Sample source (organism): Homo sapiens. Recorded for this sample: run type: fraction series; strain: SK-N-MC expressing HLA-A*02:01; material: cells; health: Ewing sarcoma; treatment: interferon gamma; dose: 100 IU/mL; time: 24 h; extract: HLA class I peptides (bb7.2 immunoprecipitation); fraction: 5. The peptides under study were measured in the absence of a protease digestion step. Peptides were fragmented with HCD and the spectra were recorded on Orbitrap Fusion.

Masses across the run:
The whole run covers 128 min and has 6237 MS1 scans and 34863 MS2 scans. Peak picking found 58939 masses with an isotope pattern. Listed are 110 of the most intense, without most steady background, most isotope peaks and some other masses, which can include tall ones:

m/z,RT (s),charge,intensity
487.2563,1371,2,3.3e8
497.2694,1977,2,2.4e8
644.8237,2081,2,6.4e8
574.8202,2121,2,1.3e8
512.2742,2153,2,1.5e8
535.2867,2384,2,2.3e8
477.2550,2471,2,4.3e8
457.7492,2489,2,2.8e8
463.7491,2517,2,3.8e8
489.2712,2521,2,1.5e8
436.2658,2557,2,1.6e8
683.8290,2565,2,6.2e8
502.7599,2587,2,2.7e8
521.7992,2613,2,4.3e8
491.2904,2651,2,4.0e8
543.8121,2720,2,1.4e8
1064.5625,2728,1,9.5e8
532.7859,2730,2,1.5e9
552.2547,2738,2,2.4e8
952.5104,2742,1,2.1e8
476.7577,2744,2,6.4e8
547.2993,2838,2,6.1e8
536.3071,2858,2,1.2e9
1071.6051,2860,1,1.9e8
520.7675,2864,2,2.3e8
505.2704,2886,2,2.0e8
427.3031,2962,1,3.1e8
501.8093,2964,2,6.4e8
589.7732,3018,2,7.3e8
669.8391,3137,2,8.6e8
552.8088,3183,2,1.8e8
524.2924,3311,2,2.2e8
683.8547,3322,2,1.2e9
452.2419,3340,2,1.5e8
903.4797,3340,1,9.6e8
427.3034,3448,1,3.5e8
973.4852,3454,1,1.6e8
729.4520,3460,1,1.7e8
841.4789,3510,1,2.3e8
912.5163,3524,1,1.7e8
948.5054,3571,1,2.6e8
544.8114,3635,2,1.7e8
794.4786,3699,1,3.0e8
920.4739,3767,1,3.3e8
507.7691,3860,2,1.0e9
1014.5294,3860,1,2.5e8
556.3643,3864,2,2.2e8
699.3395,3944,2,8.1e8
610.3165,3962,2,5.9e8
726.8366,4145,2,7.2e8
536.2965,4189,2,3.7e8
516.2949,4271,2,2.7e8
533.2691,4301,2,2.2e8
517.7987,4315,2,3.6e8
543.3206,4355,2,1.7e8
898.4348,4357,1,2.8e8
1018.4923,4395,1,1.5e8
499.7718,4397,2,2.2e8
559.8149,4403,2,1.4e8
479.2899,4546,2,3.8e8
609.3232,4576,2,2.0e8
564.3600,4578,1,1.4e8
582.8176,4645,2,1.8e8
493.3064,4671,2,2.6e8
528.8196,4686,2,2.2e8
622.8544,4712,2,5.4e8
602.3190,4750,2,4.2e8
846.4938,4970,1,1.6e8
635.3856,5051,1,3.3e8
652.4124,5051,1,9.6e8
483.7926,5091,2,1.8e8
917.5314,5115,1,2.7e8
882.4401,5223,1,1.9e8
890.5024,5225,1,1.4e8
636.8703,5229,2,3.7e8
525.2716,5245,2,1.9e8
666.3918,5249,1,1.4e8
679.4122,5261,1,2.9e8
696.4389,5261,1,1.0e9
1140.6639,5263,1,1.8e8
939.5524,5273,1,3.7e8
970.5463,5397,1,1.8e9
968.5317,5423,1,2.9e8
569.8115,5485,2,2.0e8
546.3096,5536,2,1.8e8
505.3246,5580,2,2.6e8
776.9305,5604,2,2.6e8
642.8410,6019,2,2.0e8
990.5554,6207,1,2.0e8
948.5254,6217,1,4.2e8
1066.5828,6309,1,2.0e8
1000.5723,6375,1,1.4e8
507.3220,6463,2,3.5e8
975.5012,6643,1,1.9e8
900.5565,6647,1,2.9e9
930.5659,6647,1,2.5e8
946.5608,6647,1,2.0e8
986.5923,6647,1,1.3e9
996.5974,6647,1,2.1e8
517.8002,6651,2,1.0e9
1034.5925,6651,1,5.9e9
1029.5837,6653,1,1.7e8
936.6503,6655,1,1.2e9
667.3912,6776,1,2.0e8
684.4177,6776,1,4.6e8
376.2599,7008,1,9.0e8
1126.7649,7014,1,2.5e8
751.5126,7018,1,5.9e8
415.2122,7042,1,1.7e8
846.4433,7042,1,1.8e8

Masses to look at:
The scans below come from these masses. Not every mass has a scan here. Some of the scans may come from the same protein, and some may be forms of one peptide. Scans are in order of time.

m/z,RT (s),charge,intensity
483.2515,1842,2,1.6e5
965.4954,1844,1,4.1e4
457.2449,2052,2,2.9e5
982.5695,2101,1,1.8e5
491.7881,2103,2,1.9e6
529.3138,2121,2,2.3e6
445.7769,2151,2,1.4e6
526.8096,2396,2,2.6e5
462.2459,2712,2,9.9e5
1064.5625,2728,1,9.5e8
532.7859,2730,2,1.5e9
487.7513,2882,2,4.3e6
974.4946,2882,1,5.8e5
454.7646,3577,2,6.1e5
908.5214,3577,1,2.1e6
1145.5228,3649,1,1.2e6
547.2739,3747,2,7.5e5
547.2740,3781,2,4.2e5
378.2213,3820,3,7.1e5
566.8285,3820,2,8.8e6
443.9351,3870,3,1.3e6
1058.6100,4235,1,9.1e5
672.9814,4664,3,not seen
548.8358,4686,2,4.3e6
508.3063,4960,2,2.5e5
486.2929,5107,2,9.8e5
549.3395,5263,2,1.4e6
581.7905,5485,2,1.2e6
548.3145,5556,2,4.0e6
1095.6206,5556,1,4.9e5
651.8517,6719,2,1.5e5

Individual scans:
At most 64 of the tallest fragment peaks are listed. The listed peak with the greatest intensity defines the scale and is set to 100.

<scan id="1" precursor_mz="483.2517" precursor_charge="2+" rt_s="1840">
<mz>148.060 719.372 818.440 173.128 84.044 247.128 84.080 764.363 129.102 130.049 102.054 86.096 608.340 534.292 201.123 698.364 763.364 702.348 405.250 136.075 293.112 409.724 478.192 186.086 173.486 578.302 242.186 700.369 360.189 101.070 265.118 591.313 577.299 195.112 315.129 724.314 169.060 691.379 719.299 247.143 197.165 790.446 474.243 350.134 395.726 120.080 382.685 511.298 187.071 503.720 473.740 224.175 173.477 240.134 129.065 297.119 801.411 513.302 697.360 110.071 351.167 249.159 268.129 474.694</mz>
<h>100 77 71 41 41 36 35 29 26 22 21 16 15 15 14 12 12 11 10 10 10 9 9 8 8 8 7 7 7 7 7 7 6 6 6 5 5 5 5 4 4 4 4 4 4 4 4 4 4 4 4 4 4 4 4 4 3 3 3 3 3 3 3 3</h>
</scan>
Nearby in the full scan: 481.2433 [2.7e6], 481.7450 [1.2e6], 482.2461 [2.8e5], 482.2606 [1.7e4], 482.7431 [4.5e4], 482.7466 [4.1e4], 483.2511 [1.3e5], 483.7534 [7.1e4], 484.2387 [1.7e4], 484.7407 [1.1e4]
Annotated peaks: 84.044 [imm E-H2O], 84.080 [imm K-NH3], 86.096 [imm L/I], 101.070 [imm Q], 102.054 [imm E], 130.049 [y1-H2O], 136.075 [imm Y], 148.060 [y1], 169.060 [int EG-H2O], 186.086 [int GQ], 187.071 [int EG], 224.175 [b2-H2O], 242.186 [b2], 247.128 [y2], 265.118 [int YE-CO], 293.112 [int YE], 297.119 [int EGQ-H2O], 315.129 [int EGQ], 350.134 [int YEG], 360.189 [b6 2+], 405.250 [b3], 409.724 [b7 2+], 474.243 [precursor-H2O 2+], 478.192 [int YEGQ], 534.292 [b4], 591.313 [b5], 691.379 [a6], 702.348 [b6-NH3], 719.372 [b6], 724.314 [y6], 790.446 [a7], 801.411 [b7-NH3], 818.440 [b7]
ID: KIYEGQVE
Assignment confidence: 99%
From: Large ribosomal subunit protein uL18 (RPL5, P46777)

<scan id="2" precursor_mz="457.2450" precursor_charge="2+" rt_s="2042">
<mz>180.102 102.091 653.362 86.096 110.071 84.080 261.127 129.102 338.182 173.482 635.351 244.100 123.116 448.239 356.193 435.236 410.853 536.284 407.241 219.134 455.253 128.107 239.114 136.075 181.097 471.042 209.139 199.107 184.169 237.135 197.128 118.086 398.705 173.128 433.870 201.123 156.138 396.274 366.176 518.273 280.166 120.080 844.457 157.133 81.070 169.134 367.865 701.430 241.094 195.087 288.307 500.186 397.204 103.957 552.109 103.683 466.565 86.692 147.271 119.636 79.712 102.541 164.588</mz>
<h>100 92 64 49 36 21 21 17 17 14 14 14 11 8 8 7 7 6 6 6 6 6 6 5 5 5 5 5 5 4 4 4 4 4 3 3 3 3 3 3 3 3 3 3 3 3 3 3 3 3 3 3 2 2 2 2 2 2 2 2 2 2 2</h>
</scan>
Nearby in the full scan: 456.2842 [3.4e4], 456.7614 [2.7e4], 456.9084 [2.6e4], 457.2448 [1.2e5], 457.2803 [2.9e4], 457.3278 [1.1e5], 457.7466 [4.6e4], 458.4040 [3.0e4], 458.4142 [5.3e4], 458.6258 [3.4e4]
Annotated peaks: 86.096 [imm L/I], 110.071 [imm H], 118.086 [y1], 197.128 [b2-CH4SO], 201.123 [y2-H2O], 219.134 [y2], 261.127 [b2], 338.182 [y3-H2O], 356.193 [y3], 398.705 [b7 2+], 435.236 [int PTVH], 448.239 [precursor-H2O 2+], 536.284 [int PTVHT], 635.351 [y6-H2O], 653.362 [y6]
ID: IM[Oxidation]PTVHTV
Assignment confidence: 95%
From: Activity-dependent neuroprotector homeobox protein 2 (ADNP2, Q6IQ32)

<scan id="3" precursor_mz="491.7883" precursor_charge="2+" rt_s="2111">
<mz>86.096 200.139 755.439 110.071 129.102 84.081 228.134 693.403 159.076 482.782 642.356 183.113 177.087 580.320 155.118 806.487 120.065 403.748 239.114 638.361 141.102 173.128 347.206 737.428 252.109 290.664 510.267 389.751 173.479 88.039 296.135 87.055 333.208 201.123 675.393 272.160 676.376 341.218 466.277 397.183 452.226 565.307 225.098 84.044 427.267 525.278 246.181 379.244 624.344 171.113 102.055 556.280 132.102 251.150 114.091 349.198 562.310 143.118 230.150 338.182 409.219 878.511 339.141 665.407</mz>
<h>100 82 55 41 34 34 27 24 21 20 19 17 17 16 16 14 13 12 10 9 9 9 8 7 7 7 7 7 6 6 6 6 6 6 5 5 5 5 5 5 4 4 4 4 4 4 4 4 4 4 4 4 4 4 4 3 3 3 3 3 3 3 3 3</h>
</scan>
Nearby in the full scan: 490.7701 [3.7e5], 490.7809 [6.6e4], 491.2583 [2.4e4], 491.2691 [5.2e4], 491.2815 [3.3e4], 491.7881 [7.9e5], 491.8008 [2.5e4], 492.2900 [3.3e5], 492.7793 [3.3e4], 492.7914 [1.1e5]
Annotated peaks: 84.081 [imm K-NH3], 86.096 [imm L/I], 87.055 [imm N], 102.055 [y1-H2O], 110.071 [imm H], 120.065 [y1], 143.118 [int IG-CO], 159.076 [y2-H2O], 171.113 [int IG], 173.128 [int SL-CO], 177.087 [y2], 183.113 [int SL-H2O], 201.123 [int SL], 251.150 [int LH], 252.109 [int HN], 272.160 [y3-H2O], 290.664 [b5 2+], 339.141 [int HNS], 347.206 [b6 2+], 379.244 [b3], 403.748 [b7 2+], 452.226 [int LHNS], 482.782 [precursor-H2O 2+], 562.310 [b5-H2O], 580.320 [b5], 665.407 [a6], 675.393 [b6-H2O], 676.376 [b6-NH3], 693.403 [b6], 806.487 [b7]
ID: KLHNSLIGT
Assignment confidence: 99%
From: Vigilin (HDLBP, Q00341)

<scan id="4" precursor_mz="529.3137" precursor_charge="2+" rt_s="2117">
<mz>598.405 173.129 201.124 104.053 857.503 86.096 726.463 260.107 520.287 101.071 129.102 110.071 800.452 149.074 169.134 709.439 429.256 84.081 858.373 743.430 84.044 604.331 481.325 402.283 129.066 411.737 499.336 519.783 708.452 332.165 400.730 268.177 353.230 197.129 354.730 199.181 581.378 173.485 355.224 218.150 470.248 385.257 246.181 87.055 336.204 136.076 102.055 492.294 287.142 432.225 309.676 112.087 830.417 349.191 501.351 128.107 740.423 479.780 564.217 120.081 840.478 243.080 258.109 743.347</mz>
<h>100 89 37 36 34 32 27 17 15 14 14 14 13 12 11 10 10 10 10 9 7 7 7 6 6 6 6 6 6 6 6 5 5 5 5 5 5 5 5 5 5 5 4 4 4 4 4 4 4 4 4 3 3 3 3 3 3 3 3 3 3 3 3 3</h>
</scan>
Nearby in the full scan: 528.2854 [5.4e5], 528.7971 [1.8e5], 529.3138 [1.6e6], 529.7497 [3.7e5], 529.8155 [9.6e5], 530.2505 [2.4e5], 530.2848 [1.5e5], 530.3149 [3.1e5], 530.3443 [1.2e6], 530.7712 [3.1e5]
Annotated peaks: 84.044 [imm Q-NH3], 84.081 [imm K-NH3], 86.096 [imm L/I], 101.071 [imm Q], 104.053 [imm M], 112.087 [imm R-NH3], 169.134 [int PV-CO], 173.129 [a2], 197.129 [int PV], 201.124 [b2], 246.181 [y2], 260.107 [int MQ], 332.165 [b3], 353.230 [int PVR], 355.224 [y6-NH3 2+], 385.257 [y3-NH3], 402.283 [y3], 429.256 [y7 2+], 481.325 [int PVRK], 501.351 [y4], 581.378 [y5-NH3], 598.405 [y5], 709.439 [y6-NH3], 726.463 [y6], 840.478 [y7-NH3], 857.503 [y7]
ID: SLMQPVRKV
Assignment confidence: 99%
From: Vacuolar protein sorting-associated protein 4A (VPS4A, Q9UN37)

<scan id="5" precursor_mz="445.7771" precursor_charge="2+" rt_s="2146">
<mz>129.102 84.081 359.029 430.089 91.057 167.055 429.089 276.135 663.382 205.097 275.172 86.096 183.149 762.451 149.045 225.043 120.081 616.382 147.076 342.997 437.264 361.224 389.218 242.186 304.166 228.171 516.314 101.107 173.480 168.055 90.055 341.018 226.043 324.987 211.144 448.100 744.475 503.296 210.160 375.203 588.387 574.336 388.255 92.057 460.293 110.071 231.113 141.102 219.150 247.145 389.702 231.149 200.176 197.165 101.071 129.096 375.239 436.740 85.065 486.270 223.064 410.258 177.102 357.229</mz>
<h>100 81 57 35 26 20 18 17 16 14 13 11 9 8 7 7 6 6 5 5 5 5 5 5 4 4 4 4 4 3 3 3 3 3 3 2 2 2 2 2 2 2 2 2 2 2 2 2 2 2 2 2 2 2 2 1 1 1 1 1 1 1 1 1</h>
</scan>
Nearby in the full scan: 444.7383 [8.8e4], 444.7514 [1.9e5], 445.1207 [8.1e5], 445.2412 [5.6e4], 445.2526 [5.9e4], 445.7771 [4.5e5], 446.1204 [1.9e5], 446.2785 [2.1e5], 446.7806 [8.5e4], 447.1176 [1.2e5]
Annotated peaks: 84.081 [imm K-NH3], 86.096 [imm L/I], 90.055 [y1], 101.107 [a1], 120.081 [imm F], 147.076 [y2], 200.176 [a2], 210.160 [b2-H2O], 211.144 [b2-NH3], 228.171 [b2], 275.172 [y3], 357.229 [b3-H2O], 375.239 [b3], 388.255 [y4], 437.264 [precursor-NH3 2+], 486.270 [b5-NH3], 503.296 [b5], 516.314 [y6], 588.387 [a6], 616.382 [b6], 663.382 [y7], 744.475 [b7], 762.451 [y8]
ID: KVFGALKGA
Assignment confidence: 99%
From: Large ribosomal subunit protein uL18 (RPL5, P46777)

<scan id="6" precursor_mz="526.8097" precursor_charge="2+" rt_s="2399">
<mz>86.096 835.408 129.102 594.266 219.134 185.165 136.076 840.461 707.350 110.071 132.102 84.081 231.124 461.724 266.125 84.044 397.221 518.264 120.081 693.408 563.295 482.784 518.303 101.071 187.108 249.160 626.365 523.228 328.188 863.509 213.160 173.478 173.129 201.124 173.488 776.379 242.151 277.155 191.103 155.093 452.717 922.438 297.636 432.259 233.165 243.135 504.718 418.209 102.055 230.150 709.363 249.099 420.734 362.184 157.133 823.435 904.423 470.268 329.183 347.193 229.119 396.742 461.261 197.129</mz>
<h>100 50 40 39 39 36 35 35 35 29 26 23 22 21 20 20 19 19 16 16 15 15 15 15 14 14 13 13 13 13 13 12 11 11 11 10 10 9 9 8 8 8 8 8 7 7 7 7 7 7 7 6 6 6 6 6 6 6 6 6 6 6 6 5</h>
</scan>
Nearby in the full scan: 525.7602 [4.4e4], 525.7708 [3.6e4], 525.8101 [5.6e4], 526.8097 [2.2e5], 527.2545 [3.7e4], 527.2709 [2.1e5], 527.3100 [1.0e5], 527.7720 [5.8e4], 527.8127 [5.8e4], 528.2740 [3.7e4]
Annotated peaks: 84.044 [imm Q-NH3], 84.081 [imm K-NH3], 86.096 [imm L/I], 101.071 [imm Q], 110.071 [imm H], 132.102 [y1], 185.165 [a2], 213.160 [b2], 242.151 [y2-H2O], 243.135 [y2-NH3], 328.188 [b3], 397.221 [y3], 420.734 [y7 2+], 461.261 [b8 2+], 626.365 [y5], 823.435 [y7-NH3], 840.461 [y7]
ID: VLDVTKHQL
Assignment confidence: 99%
From: Myotubularin-related protein 13 (SBF2, Q86WG5)

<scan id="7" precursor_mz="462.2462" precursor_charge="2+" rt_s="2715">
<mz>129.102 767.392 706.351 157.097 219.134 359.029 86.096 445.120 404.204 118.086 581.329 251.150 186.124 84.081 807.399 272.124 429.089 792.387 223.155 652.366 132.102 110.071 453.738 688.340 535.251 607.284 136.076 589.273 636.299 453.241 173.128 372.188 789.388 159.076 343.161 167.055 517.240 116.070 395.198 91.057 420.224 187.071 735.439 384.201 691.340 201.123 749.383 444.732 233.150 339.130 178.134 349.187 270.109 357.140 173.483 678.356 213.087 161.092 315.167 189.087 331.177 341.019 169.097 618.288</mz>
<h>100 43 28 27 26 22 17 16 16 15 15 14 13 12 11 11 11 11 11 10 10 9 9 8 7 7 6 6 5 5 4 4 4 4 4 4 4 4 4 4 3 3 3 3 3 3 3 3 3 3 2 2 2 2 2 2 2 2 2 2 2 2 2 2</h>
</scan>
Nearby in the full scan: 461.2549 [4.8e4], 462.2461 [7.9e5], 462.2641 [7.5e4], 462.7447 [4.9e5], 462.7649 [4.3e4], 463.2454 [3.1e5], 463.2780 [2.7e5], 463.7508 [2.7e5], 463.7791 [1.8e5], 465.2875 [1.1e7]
Annotated peaks: 84.081 [imm K-NH3], 86.096 [imm L/I], 129.102 [a2], 132.102 [y1], 136.076 [imm Y], 157.097 [b2], 159.076 [int DA-CO], 186.124 [int GK], 187.071 [int DA], 233.150 [y2], 272.124 [b3], 315.167 [a4], 343.161 [b4], 349.187 [int GKY], 372.188 [int DAGK], 384.201 [y7 2+], 420.224 [int AGKY], 453.241 [precursor-H2O 2+], 581.329 [y5], 652.366 [y6], 691.340 [b7], 749.383 [y7-H2O], 767.392 [y7], 792.387 [b8]
ID: GVDAGKYTI
Assignment confidence: 99%
From: Hydroxymethylglutaryl-CoA synthase, cytoplasmic (HMGCS1, Q01581)

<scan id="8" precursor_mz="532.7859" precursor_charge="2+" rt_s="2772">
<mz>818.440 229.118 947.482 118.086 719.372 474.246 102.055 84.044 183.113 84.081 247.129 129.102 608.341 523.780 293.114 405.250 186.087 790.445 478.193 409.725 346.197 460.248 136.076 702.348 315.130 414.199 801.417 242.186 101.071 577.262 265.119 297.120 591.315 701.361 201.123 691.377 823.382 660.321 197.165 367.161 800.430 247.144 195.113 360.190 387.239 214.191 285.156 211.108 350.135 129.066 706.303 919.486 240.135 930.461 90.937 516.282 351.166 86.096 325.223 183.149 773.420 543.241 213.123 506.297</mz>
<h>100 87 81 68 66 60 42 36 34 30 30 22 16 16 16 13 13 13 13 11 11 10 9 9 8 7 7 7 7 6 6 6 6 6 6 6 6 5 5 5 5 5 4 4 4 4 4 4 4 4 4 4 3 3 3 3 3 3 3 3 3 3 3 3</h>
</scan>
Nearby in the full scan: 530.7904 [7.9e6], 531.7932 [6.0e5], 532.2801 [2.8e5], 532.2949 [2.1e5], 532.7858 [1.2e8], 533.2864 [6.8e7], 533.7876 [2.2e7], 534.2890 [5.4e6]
Compared with scan 1, this peptide measures about 99.07 Da heavier. Recurring here: scan 1's b2, b3, b5, b6, b6 2+, b7 and b7 2+. Moved by the same mass: scan 1's y1 to 247.129 (y2 here), y2 to 346.197 (y3 here), y6 to 823.382 (y7 here).
Annotated peaks: 84.044 [imm E-H2O], 84.081 [imm K-NH3], 86.096 [imm L/I], 101.071 [imm Q], 102.055 [imm E], 118.086 [y1], 136.076 [imm Y], 186.087 [int GQ], 214.191 [a2], 229.118 [y2-H2O], 242.186 [b2], 247.129 [y2], 265.119 [int YE-CO], 285.156 [int GQV], 293.114 [int YE], 297.120 [int EGQ-H2O], 315.130 [int EGQ], 346.197 [y3], 350.135 [int YEG], 360.190 [b6 2+], 387.239 [b3-H2O], 405.250 [b3], 409.725 [b7 2+], 414.199 [int EGQV], 474.246 [b8 2+], 478.193 [int YEGQ], 516.282 [b4-H2O], 523.780 [precursor-H2O 2+], 591.315 [b5], 660.321 [y6], 691.377 [a6], 701.361 [b6-H2O], 702.348 [b6-NH3], 719.372 [b6], 790.445 [a7], 800.430 [b7-H2O], 801.417 [b7-NH3], 818.440 [b7], 823.382 [y7], 919.486 [a8], 930.461 [b8-NH3], 947.482 [b8]
ID: KIYEGQVEV
Assignment confidence: 99%
From: Large ribosomal subunit protein uL18 (RPL5, P46777)

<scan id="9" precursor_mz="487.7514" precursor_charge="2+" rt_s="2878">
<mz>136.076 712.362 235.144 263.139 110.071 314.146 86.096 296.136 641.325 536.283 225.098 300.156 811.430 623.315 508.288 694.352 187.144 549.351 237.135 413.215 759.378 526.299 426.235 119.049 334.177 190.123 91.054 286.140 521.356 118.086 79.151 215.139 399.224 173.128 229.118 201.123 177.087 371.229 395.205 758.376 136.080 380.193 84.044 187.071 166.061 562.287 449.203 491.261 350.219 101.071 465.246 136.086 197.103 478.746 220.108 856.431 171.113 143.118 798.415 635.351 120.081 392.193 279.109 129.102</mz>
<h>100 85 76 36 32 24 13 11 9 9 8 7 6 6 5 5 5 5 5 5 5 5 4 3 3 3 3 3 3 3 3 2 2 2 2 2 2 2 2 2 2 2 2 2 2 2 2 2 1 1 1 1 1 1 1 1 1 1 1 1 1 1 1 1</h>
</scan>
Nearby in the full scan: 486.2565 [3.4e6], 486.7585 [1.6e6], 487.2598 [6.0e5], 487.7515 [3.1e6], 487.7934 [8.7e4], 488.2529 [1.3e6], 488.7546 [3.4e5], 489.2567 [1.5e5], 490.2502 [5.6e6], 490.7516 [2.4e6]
Annotated peaks: 86.096 [imm L/I], 110.071 [imm H], 136.076 [imm Y], 143.118 [int VA-CO], 171.113 [int VA], 177.087 [y2], 187.071 [int AD], 197.103 [int HS-CO], 201.123 [int DL-CO], 225.098 [int HS], 229.118 [int DL], 235.144 [a2], 237.135 [int VH], 263.139 [b2], 286.140 [int VAD], 296.136 [y3-H2O], 300.156 [int ADL], 314.146 [y3], 334.177 [b3], 350.219 [int LVH], 395.205 [y4-H2O], 399.224 [int VADL], 413.215 [y4], 449.203 [b4], 465.246 [int DLVH], 478.746 [precursor-H2O 2+], 508.288 [y5-H2O], 526.299 [y5], 562.287 [b5], 623.315 [y6-H2O], 641.325 [y6], 694.352 [y7-H2O], 712.362 [y7], 798.415 [b7], 811.430 [y8]
ID: YVADLVHSA
Assignment confidence: 99%
From: Myeloid-associated differentiation marker (MYADM, Q96S97)

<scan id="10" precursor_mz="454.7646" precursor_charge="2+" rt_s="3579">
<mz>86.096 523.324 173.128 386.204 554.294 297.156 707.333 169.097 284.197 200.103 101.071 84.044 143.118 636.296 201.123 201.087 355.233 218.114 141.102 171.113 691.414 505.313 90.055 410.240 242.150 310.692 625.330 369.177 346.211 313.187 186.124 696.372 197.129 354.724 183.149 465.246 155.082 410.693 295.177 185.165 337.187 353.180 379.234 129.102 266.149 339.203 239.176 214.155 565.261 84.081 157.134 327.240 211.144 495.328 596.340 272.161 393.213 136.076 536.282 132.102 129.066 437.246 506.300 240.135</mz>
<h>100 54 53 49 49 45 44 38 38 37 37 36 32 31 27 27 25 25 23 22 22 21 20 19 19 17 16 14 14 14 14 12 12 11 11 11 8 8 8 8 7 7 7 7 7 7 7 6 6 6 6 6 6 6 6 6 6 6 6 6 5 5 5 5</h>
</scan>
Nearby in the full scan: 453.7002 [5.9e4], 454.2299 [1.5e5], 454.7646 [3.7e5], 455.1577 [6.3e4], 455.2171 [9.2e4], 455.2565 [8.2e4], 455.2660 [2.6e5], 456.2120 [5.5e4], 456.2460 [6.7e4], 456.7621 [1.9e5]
Annotated peaks: 84.044 [imm Q-NH3], 86.096 [imm L/I], 90.055 [y1], 101.071 [imm Q], 141.102 [int AP-CO], 143.118 [a2], 169.097 [int AP], 171.113 [b2], 200.103 [y2-H2O], 201.087 [y2-NH3], 218.114 [y2], 240.135 [int APA], 266.149 [int PAP], 284.197 [b3], 297.156 [int PAQ], 327.240 [a4], 337.187 [int APAP], 355.233 [b4], 369.177 [y4-NH3], 386.204 [y4], 465.246 [int PAPAQ], 495.328 [a6], 505.313 [b6-H2O], 523.324 [b6], 554.294 [y6], 625.330 [y7], 691.414 [b8]
ID: GLLAPAPAQA
Assignment confidence: 85%
Lower-ranked matches: QLAPLPAQA (confidence 15%)
From: Sin3 histone deacetylase corepressor complex component SDS3 (SUDS3, Q9H7L9)

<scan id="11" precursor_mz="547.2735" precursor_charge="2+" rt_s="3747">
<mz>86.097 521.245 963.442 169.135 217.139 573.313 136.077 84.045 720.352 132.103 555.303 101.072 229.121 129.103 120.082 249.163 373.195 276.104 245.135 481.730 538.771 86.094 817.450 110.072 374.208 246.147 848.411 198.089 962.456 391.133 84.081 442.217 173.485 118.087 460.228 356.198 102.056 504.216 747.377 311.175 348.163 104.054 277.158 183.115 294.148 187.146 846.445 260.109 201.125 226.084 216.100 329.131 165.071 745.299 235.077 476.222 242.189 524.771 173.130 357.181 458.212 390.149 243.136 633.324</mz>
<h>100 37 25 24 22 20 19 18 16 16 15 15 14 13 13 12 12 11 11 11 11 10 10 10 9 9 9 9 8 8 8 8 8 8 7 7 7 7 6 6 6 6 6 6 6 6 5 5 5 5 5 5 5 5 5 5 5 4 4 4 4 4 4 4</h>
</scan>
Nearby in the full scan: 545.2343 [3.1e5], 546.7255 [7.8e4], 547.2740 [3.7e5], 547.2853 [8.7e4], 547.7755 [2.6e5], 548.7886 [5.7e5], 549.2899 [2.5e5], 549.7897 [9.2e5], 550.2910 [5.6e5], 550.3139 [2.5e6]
Annotated peaks: 84.045 [imm Q-NH3], 86.097 [imm L/I], 101.072 [imm Q], 104.054 [imm M], 132.103 [y1], 173.130 [int SI-CO], 183.115 [int SI-H2O], 198.089 [int QS-H2O], 201.125 [int SI], 216.100 [int QS], 217.139 [a2], 229.121 [y2-NH3], 245.135 [b2], 246.147 [y2], 260.109 [int MQ], 276.104 [int M[Oxidation]Q], 348.163 [int SIM[Oxidation]], 356.198 [y3-H2O], 357.181 [y3-NH3], 373.195 [b3], 374.208 [y3], 390.149 [int M[Oxidation]QN], 442.217 [b4-H2O], 460.228 [b4], 476.222 [int QSIM[Oxidation]], 504.216 [y4-NH3], 521.245 [y4], 538.771 [precursor-NH3 2+], 555.303 [b5-H2O], 573.313 [b5], 720.352 [b6], 848.411 [b7], 962.456 [b8], 963.442 [y8-NH3]
ID: IMQSIM[Oxidation]QNL
Assignment confidence: 99%
From: Peroxisomal biogenesis factor 19 (PEX19, P40855)

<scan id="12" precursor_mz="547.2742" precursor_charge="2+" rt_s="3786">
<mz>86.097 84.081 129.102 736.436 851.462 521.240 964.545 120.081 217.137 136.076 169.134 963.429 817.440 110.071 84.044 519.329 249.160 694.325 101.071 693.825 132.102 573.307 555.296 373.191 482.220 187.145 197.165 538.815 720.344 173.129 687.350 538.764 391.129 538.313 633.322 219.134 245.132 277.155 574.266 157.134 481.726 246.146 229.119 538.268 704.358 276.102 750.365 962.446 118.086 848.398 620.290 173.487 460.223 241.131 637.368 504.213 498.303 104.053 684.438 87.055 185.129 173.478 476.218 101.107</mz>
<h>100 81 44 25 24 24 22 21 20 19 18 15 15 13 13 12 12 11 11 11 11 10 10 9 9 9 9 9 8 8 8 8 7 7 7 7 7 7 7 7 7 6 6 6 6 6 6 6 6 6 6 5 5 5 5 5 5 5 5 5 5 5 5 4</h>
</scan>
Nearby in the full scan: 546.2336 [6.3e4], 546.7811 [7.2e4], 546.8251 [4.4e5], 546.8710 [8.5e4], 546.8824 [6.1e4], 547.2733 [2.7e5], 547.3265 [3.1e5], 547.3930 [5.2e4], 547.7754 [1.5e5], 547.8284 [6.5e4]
Same precursor as scan 11. Shared peaks include that scan's b4, b5, b6, b7, b8, y1, y2 and y4.
Annotated peaks: 84.044 [imm Q-NH3], 86.097 [imm L/I], 87.055 [imm N], 101.071 [imm Q], 104.053 [imm M], 132.102 [y1], 217.137 [a2], 229.119 [y2-NH3], 245.132 [b2], 246.146 [y2], 373.191 [b3], 460.223 [b4], 476.218 [int QSIM[Oxidation]], 504.213 [y4-NH3], 521.240 [y4], 538.268 [precursor-H2O 2+], 538.764 [precursor-NH3 2+], 555.296 [b5-H2O], 573.307 [b5], 720.344 [b6], 848.398 [b7], 962.446 [b8], 963.429 [y8-NH3]
ID: IMQSIM[Oxidation]QNL
Assignment confidence: 99%
From: Peroxisomal biogenesis factor 19 (PEX19, P40855)

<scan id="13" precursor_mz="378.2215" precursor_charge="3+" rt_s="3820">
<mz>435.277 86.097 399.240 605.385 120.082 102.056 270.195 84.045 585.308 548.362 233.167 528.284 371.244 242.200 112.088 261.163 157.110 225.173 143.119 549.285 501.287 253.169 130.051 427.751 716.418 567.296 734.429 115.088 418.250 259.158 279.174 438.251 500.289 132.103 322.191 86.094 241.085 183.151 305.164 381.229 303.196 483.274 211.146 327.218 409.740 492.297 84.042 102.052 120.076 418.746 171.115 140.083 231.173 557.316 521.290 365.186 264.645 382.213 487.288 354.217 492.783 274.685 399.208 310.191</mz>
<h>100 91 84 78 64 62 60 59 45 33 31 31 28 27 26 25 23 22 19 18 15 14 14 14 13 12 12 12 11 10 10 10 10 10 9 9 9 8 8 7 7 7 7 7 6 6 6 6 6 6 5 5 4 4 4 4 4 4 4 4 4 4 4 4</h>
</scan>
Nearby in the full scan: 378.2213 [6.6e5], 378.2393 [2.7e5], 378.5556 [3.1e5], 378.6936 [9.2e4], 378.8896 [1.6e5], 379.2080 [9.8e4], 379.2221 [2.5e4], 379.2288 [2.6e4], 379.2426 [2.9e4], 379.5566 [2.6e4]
Annotated peaks: 84.045 [imm E-H2O], 86.097 [imm L/I], 102.056 [imm E], 112.088 [imm R-NH3], 120.082 [imm F], 132.103 [y1], 143.119 [int GI-CO], 171.115 [int GI], 242.200 [a2], 253.169 [b2-NH3], 261.163 [y2-H2O], 264.645 [b4 2+], 270.195 [b2], 274.685 [y4 2+], 279.174 [y2], 303.196 [y5 2+], 327.218 [int GIR], 371.244 [a3], 381.229 [b3-H2O], 382.213 [b3-NH3], 399.240 [b3], 418.250 [y3-NH3], 418.746 [b7-H2O 2+], 427.751 [b7 2+], 435.277 [y3], 500.289 [a4], 501.287 [b8 2+], 528.284 [b4], 548.362 [y4], 567.296 [b5-H2O], 585.308 [b5], 605.385 [y5], 716.418 [y6-H2O], 734.429 [y6]
ID: RLEEGIRFL
Assignment confidence: 99%
From: Zinc finger and BTB domain-containing protein 25 (ZBTB25, P24278)

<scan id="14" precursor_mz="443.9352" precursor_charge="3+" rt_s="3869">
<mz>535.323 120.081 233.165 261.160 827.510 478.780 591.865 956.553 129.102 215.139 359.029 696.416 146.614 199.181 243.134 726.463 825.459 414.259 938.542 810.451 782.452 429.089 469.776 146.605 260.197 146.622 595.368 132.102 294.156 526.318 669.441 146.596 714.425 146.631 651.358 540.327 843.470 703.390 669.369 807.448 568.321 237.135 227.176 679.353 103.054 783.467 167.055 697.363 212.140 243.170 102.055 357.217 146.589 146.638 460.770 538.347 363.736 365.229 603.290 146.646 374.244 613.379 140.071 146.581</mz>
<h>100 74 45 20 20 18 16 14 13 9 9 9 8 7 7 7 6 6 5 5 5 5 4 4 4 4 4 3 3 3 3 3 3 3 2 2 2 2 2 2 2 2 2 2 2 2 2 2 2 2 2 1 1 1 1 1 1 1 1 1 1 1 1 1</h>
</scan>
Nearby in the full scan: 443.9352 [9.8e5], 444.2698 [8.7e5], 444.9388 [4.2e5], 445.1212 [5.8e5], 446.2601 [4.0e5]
Annotated peaks: 102.055 [imm E], 120.081 [imm F], 132.102 [y1], 199.181 [int LI-CO], 215.139 [int IE-CO], 227.176 [int LI], 233.165 [a2], 243.134 [int IE], 243.170 [y2-NH3], 260.197 [y2], 261.160 [b2], 357.217 [y10 3+], 363.736 [y7 2+], 374.244 [b3], 414.259 [y8 2+], 469.776 [y9-H2O 2+], 478.780 [y9 2+], 526.318 [y10-H2O 2+], 535.323 [y10 2+], 538.347 [int PRGVK], 591.865 [y11 2+], 669.441 [y6], 726.463 [y7], 827.510 [y8], 938.542 [y9-H2O], 956.553 [y9]
ID: FLIETGPRGVKL
Assignment confidence: 98%
From: Tensin-1 (TNS1, Q9HBL0)

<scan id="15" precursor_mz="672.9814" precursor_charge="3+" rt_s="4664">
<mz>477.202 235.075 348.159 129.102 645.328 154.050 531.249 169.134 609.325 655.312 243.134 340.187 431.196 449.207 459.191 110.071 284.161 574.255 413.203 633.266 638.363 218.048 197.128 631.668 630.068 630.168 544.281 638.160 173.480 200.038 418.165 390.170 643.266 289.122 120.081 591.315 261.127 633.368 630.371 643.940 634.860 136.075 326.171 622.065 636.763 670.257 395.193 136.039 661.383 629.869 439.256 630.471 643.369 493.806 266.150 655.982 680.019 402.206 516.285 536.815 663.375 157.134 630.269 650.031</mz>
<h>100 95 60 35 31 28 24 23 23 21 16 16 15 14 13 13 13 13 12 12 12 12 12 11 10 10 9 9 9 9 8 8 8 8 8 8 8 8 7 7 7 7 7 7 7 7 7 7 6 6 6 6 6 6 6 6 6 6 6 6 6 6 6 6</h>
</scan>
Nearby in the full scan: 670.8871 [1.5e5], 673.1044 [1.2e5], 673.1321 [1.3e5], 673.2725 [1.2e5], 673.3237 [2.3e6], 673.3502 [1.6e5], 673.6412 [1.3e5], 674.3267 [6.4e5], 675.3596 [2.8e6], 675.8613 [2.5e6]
Annotated peaks: nothing assigned
ID: unassigned

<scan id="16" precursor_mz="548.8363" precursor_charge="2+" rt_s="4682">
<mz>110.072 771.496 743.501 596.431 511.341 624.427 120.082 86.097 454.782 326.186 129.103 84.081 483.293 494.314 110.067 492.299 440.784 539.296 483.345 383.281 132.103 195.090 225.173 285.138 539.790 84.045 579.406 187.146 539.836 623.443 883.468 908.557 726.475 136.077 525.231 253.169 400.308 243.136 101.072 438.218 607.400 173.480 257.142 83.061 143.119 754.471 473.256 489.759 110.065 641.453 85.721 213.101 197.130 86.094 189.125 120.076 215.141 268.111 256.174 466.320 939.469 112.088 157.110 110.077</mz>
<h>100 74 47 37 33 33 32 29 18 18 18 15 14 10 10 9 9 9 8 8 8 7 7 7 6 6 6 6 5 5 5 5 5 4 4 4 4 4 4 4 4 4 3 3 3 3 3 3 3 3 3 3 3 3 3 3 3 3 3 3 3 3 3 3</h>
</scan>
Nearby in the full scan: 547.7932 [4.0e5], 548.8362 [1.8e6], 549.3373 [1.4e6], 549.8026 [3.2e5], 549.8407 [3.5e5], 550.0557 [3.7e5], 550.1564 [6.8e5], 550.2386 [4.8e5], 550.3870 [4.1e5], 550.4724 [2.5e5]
Annotated peaks: 84.045 [imm Q-NH3], 86.097 [imm L/I], 101.072 [imm Q], 110.072 [imm H], 112.088 [imm R-NH3], 120.082 [imm F], 132.103 [y1], 189.125 [y2], 195.090 [int HG], 253.169 [b2-NH3], 256.174 [b4 2+], 257.142 [int FH-CO], 285.138 [int FH], 326.186 [y3], 383.281 [b3], 454.782 [b7 2+], 473.256 [y4], 483.293 [b8 2+], 483.345 [a4], 494.314 [b4-NH3], 511.341 [b4], 539.836 [precursor-H2O 2+], 596.431 [a5], 607.400 [b5-NH3], 624.427 [b5], 743.501 [a6], 754.471 [b6-NH3], 771.496 [b6], 908.557 [b7]
ID: RLLQIFHGL
Assignment confidence: 99%
From: Fanconi anemia group D2 protein (FANCD2, Q9BXW9)

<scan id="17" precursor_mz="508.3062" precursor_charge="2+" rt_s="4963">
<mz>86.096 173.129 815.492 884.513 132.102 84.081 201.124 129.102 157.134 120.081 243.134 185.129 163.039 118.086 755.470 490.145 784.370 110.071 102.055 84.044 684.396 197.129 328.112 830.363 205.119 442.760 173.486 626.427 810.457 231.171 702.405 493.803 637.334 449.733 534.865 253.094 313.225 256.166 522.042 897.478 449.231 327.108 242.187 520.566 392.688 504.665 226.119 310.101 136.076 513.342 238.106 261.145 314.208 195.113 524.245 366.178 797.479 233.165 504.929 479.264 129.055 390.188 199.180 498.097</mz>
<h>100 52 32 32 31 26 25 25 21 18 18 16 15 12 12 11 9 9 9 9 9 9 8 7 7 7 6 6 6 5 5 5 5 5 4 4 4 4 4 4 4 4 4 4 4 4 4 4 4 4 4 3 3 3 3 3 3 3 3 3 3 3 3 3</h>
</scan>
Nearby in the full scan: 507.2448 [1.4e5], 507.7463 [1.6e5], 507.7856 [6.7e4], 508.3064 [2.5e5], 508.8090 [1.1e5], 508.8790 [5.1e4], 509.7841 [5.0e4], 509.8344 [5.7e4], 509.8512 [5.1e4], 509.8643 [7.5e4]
Annotated peaks: 84.044 [imm E-H2O], 84.081 [imm K-NH3], 86.096 [imm L/I], 102.055 [imm E], 132.102 [y1], 157.134 [int AI-CO], 173.129 [a2], 185.129 [int AI], 201.124 [b2], 242.187 [int LK], 243.134 [y2-H2O], 261.145 [y2], 313.225 [int LKA], 314.208 [b3], 390.188 [y3], 442.760 [b8 2+], 513.342 [b5], 626.427 [b6], 684.396 [y6-H2O], 702.405 [y6], 755.470 [b7], 797.479 [y7-H2O], 815.492 [y7], 884.513 [b8]
ID: SILKAIEEI
Assignment confidence: 99%
From: Fanconi anemia group D2 protein (FANCD2, Q9BXW9)

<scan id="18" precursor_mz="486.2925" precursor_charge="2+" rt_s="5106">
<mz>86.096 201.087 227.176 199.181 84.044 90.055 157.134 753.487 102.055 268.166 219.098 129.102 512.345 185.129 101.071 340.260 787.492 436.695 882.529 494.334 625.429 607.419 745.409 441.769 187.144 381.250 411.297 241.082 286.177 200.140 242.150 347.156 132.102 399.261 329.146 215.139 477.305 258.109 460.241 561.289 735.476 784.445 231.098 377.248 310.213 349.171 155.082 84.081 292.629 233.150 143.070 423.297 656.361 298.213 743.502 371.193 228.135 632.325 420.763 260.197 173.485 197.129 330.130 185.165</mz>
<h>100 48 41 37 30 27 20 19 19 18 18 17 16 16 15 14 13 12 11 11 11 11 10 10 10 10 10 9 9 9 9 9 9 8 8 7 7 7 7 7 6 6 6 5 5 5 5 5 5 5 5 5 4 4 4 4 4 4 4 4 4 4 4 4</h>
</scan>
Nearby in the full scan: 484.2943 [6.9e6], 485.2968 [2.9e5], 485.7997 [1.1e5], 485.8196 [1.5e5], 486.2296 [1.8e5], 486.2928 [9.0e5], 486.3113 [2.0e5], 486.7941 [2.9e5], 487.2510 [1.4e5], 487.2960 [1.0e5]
Annotated peaks: 84.044 [imm E-H2O], 86.096 [imm L/I], 90.055 [y1], 101.071 [imm Q], 102.055 [imm E], 157.134 [int LA-CO], 185.129 [int LA], 187.144 [int TL-CO], 197.129 [int TL-H2O], 199.181 [a2], 201.087 [y2-H2O], 215.139 [int TL], 219.098 [y2], 227.176 [b2], 242.150 [int LQ], 258.109 [int QE], 268.166 [int LAT-H2O], 286.177 [int LAT], 298.213 [int LLA], 329.146 [y3-H2O], 330.130 [y3-NH3], 340.260 [b3], 347.156 [y3], 371.193 [int LQE], 399.261 [int LLAT], 411.297 [b4], 460.241 [y4], 494.334 [b5-H2O], 512.345 [b5], 561.289 [y5], 607.419 [b6-H2O], 625.429 [b6], 632.325 [y6], 735.476 [b7-H2O], 745.409 [y7], 753.487 [b7], 882.529 [b8]
ID: LLLATLQEA
Assignment confidence: 99%
From: Ubiquinol-cytochrome-c reductase complex assembly factor 3 (UQCC3, Q6UW78)

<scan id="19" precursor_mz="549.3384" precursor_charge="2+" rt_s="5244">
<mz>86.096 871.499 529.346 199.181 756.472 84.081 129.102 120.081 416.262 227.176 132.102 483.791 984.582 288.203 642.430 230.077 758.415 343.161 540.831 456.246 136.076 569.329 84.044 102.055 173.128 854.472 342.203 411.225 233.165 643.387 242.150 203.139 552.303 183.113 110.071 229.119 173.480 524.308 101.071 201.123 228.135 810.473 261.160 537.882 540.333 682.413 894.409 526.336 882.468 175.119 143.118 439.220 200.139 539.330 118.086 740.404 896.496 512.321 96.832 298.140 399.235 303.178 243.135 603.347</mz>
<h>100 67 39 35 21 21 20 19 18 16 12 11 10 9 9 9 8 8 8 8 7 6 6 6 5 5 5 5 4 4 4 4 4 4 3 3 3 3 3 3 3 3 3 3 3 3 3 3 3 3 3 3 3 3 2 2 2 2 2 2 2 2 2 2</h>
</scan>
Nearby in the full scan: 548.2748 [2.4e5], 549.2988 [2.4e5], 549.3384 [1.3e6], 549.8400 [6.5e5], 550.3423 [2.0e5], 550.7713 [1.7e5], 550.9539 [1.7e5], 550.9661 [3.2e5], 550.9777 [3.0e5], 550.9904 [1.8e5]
Annotated peaks: 84.044 [imm Q-NH3], 86.096 [imm L/I], 101.071 [imm Q], 132.102 [y1], 199.181 [a2], 200.139 [int NI-CO], 201.123 [int LD-CO], 227.176 [b2], 228.135 [int NI], 229.119 [int LD], 230.077 [int DN], 242.150 [int LQ], 288.203 [y2], 342.203 [b3], 343.161 [int LDN], 399.235 [y3-NH3], 416.262 [y3], 439.220 [b4-NH3], 456.246 [b4], 483.791 [b8 2+], 512.321 [y4-NH3], 529.346 [y4], 540.333 [precursor-H2O 2+], 552.303 [b5-NH3], 569.329 [b5], 642.430 [y5], 682.413 [b6], 756.472 [y6], 810.473 [b7], 854.472 [y7-NH3], 871.499 [y7], 984.582 [y8]
ID: LLDNILQRI
Assignment confidence: 99%
From: Alpha-1,6-mannosylglycoprotein 6-beta-N-acetylglucosaminyltransferase A (MGAT5, Q09328)

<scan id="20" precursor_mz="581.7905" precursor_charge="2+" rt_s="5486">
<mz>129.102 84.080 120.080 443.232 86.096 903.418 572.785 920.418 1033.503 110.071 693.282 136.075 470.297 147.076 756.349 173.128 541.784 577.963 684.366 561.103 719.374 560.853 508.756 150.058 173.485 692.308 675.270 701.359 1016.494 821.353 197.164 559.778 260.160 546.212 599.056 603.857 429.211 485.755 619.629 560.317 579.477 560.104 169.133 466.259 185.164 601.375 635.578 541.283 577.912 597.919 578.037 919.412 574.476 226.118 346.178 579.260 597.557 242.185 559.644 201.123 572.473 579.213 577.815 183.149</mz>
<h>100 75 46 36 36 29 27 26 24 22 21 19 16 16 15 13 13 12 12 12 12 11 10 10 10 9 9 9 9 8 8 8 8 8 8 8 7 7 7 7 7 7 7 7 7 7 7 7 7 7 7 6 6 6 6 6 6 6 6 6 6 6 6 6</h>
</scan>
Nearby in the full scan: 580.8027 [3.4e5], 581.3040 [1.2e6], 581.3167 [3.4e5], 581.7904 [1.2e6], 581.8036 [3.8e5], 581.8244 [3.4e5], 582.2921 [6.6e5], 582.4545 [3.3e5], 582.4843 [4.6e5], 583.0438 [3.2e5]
Annotated peaks: nothing assigned
ID: none found

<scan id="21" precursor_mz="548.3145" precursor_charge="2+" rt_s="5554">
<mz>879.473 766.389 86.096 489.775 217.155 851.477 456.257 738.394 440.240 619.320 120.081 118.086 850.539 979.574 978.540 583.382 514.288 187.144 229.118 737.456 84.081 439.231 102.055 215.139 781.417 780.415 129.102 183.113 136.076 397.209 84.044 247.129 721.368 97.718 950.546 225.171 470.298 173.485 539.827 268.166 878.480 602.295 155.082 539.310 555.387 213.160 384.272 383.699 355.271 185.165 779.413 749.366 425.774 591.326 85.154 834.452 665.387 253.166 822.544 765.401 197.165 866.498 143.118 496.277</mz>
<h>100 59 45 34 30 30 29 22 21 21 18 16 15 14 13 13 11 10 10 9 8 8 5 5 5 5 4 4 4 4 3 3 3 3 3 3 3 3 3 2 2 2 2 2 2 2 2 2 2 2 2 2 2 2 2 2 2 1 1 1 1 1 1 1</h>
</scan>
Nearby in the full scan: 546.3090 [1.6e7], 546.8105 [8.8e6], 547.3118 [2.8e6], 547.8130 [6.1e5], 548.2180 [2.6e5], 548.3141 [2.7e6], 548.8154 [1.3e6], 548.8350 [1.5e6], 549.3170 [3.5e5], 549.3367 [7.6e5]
Annotated peaks: 86.096 [imm L/I], 118.086 [y1], 120.081 [imm F], 136.076 [imm Y], 185.165 [int IV-CO], 213.160 [int IV], 217.155 [y2], 253.166 [b2-NH3], 383.699 [b6 2+], 439.231 [b4-NH3], 440.240 [b7 2+], 456.257 [b4], 489.775 [b8 2+], 539.310 [precursor-H2O 2+], 591.326 [a5], 602.295 [b5-NH3], 619.320 [b5], 738.394 [a6], 749.366 [b6-NH3], 766.389 [b6], 851.477 [a7], 879.473 [b7], 950.546 [a8], 978.540 [b8]
ID: RLADYFIVV
Assignment confidence: 99%
From: Myotubularin-related protein 13 (SBF2, Q86WG5)
Likely also present: KLLDIPGLEV (2+, m/z 548.84): 247.129 [y2], 355.271 [b3], 470.298 [b4], 514.288 [y5], 583.382 [b5], 737.456 [b7], 850.539 [b8]

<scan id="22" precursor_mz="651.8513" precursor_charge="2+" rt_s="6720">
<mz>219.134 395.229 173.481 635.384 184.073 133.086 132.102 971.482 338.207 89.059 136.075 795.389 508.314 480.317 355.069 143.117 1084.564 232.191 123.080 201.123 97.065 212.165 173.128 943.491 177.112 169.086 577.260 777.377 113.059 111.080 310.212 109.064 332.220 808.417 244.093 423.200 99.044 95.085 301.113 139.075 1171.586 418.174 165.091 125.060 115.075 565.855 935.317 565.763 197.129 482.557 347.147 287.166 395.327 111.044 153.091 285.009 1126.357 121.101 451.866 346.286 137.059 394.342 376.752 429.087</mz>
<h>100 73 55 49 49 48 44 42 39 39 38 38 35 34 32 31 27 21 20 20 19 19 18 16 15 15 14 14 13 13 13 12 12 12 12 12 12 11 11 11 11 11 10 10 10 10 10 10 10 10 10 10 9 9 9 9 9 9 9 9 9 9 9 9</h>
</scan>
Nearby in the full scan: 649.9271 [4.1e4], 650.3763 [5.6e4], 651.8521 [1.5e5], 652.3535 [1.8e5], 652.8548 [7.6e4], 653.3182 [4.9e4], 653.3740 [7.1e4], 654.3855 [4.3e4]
Annotated peaks: 132.102 [y1], 136.075 [imm Y], 197.129 [a2], 201.123 [y2-H2O], 219.134 [y2], 301.113 [int QDG], 310.212 [a3], 332.220 [y3], 338.207 [b3], 395.229 [b4], 480.317 [a5], 508.314 [b5], 777.377 [y7-H2O], 795.389 [y7], 808.417 [b8], 943.491 [a9], 971.482 [b9], 1084.564 [b10], 1171.586 [b11]
ID: [Gln->pyro-Glu]-QLIGIQDGYLSL
Assignment confidence: 99%
From: Eukaryotic translation initiation factor 5A-1 (EIF5A, P63241) (or a close relative)

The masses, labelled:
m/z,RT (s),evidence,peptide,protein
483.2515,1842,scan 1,KIYEGQVE,RPL5
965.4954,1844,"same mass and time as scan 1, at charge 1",KIYEGQVE,RPL5
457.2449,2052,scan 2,IM[Oxidation]PTVHTV,ADNP2
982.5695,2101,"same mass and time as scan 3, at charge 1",KLHNSLIGT,HDLBP
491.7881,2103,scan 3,KLHNSLIGT,HDLBP
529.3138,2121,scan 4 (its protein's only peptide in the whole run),SLMQPVRKV,VPS4A (rests on one peptide)
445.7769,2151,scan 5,KVFGALKGA,RPL5
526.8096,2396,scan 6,VLDVTKHQL,SBF2
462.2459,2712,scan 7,GVDAGKYTI,HMGCS1
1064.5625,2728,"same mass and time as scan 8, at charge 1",KIYEGQVEV,RPL5
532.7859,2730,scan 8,KIYEGQVEV,RPL5
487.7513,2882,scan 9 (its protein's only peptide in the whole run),YVADLVHSA,MYADM (rests on one peptide)
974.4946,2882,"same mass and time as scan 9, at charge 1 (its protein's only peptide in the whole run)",YVADLVHSA,MYADM (rests on one peptide)
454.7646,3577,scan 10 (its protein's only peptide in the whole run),GLLAPAPAQA,SUDS3 (rests on one peptide)
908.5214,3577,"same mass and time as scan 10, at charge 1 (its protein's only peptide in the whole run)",GLLAPAPAQA,SUDS3 (rests on one peptide)
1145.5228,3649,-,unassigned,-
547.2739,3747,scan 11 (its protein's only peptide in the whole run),IMQSIM[Oxidation]QNL,PEX19 (rests on one peptide)
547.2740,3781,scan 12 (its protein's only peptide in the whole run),IMQSIM[Oxidation]QNL,PEX19 (rests on one peptide)
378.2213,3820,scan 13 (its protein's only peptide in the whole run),RLEEGIRFL,ZBTB25 (rests on one peptide)
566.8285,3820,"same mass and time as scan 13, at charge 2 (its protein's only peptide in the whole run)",RLEEGIRFL,ZBTB25 (rests on one peptide)
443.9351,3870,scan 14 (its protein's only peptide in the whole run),FLIETGPRGVKL,TNS1 (rests on one peptide)
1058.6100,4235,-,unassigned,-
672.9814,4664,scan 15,unassigned,-
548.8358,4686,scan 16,RLLQIFHGL,FANCD2
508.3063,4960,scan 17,SILKAIEEI,FANCD2
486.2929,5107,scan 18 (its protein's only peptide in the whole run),LLLATLQEA,UQCC3 (rests on one peptide)
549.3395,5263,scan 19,LLDNILQRI,MGAT5
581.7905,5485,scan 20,unassigned,-
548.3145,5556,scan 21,RLADYFIVV,SBF2
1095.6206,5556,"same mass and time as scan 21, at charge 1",RLADYFIVV,SBF2
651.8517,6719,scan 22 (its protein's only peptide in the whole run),[Gln->pyro-Glu]-QLIGIQDGYLSL,EIF5A (or a close relative) (rests on one peptide)

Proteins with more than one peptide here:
- Scans 1, 5 and 8: 3 peptides of Large ribosomal subunit protein uL18 (RPL5, P46777). These scans cover residues 117-125 and 158-166 of its 297 residues.
- Scans 6 and 21: 2 peptides of Myotubularin-related protein 13 (SBF2, Q86WG5). These scans cover residues 3-11 and 1766-1774 of its 1849 residues.
- Scans 16 and 17: 2 peptides of Fanconi anemia group D2 protein (FANCD2, Q9BXW9). These scans cover residues 1064-1072 and 1195-1203 of its 1451 residues.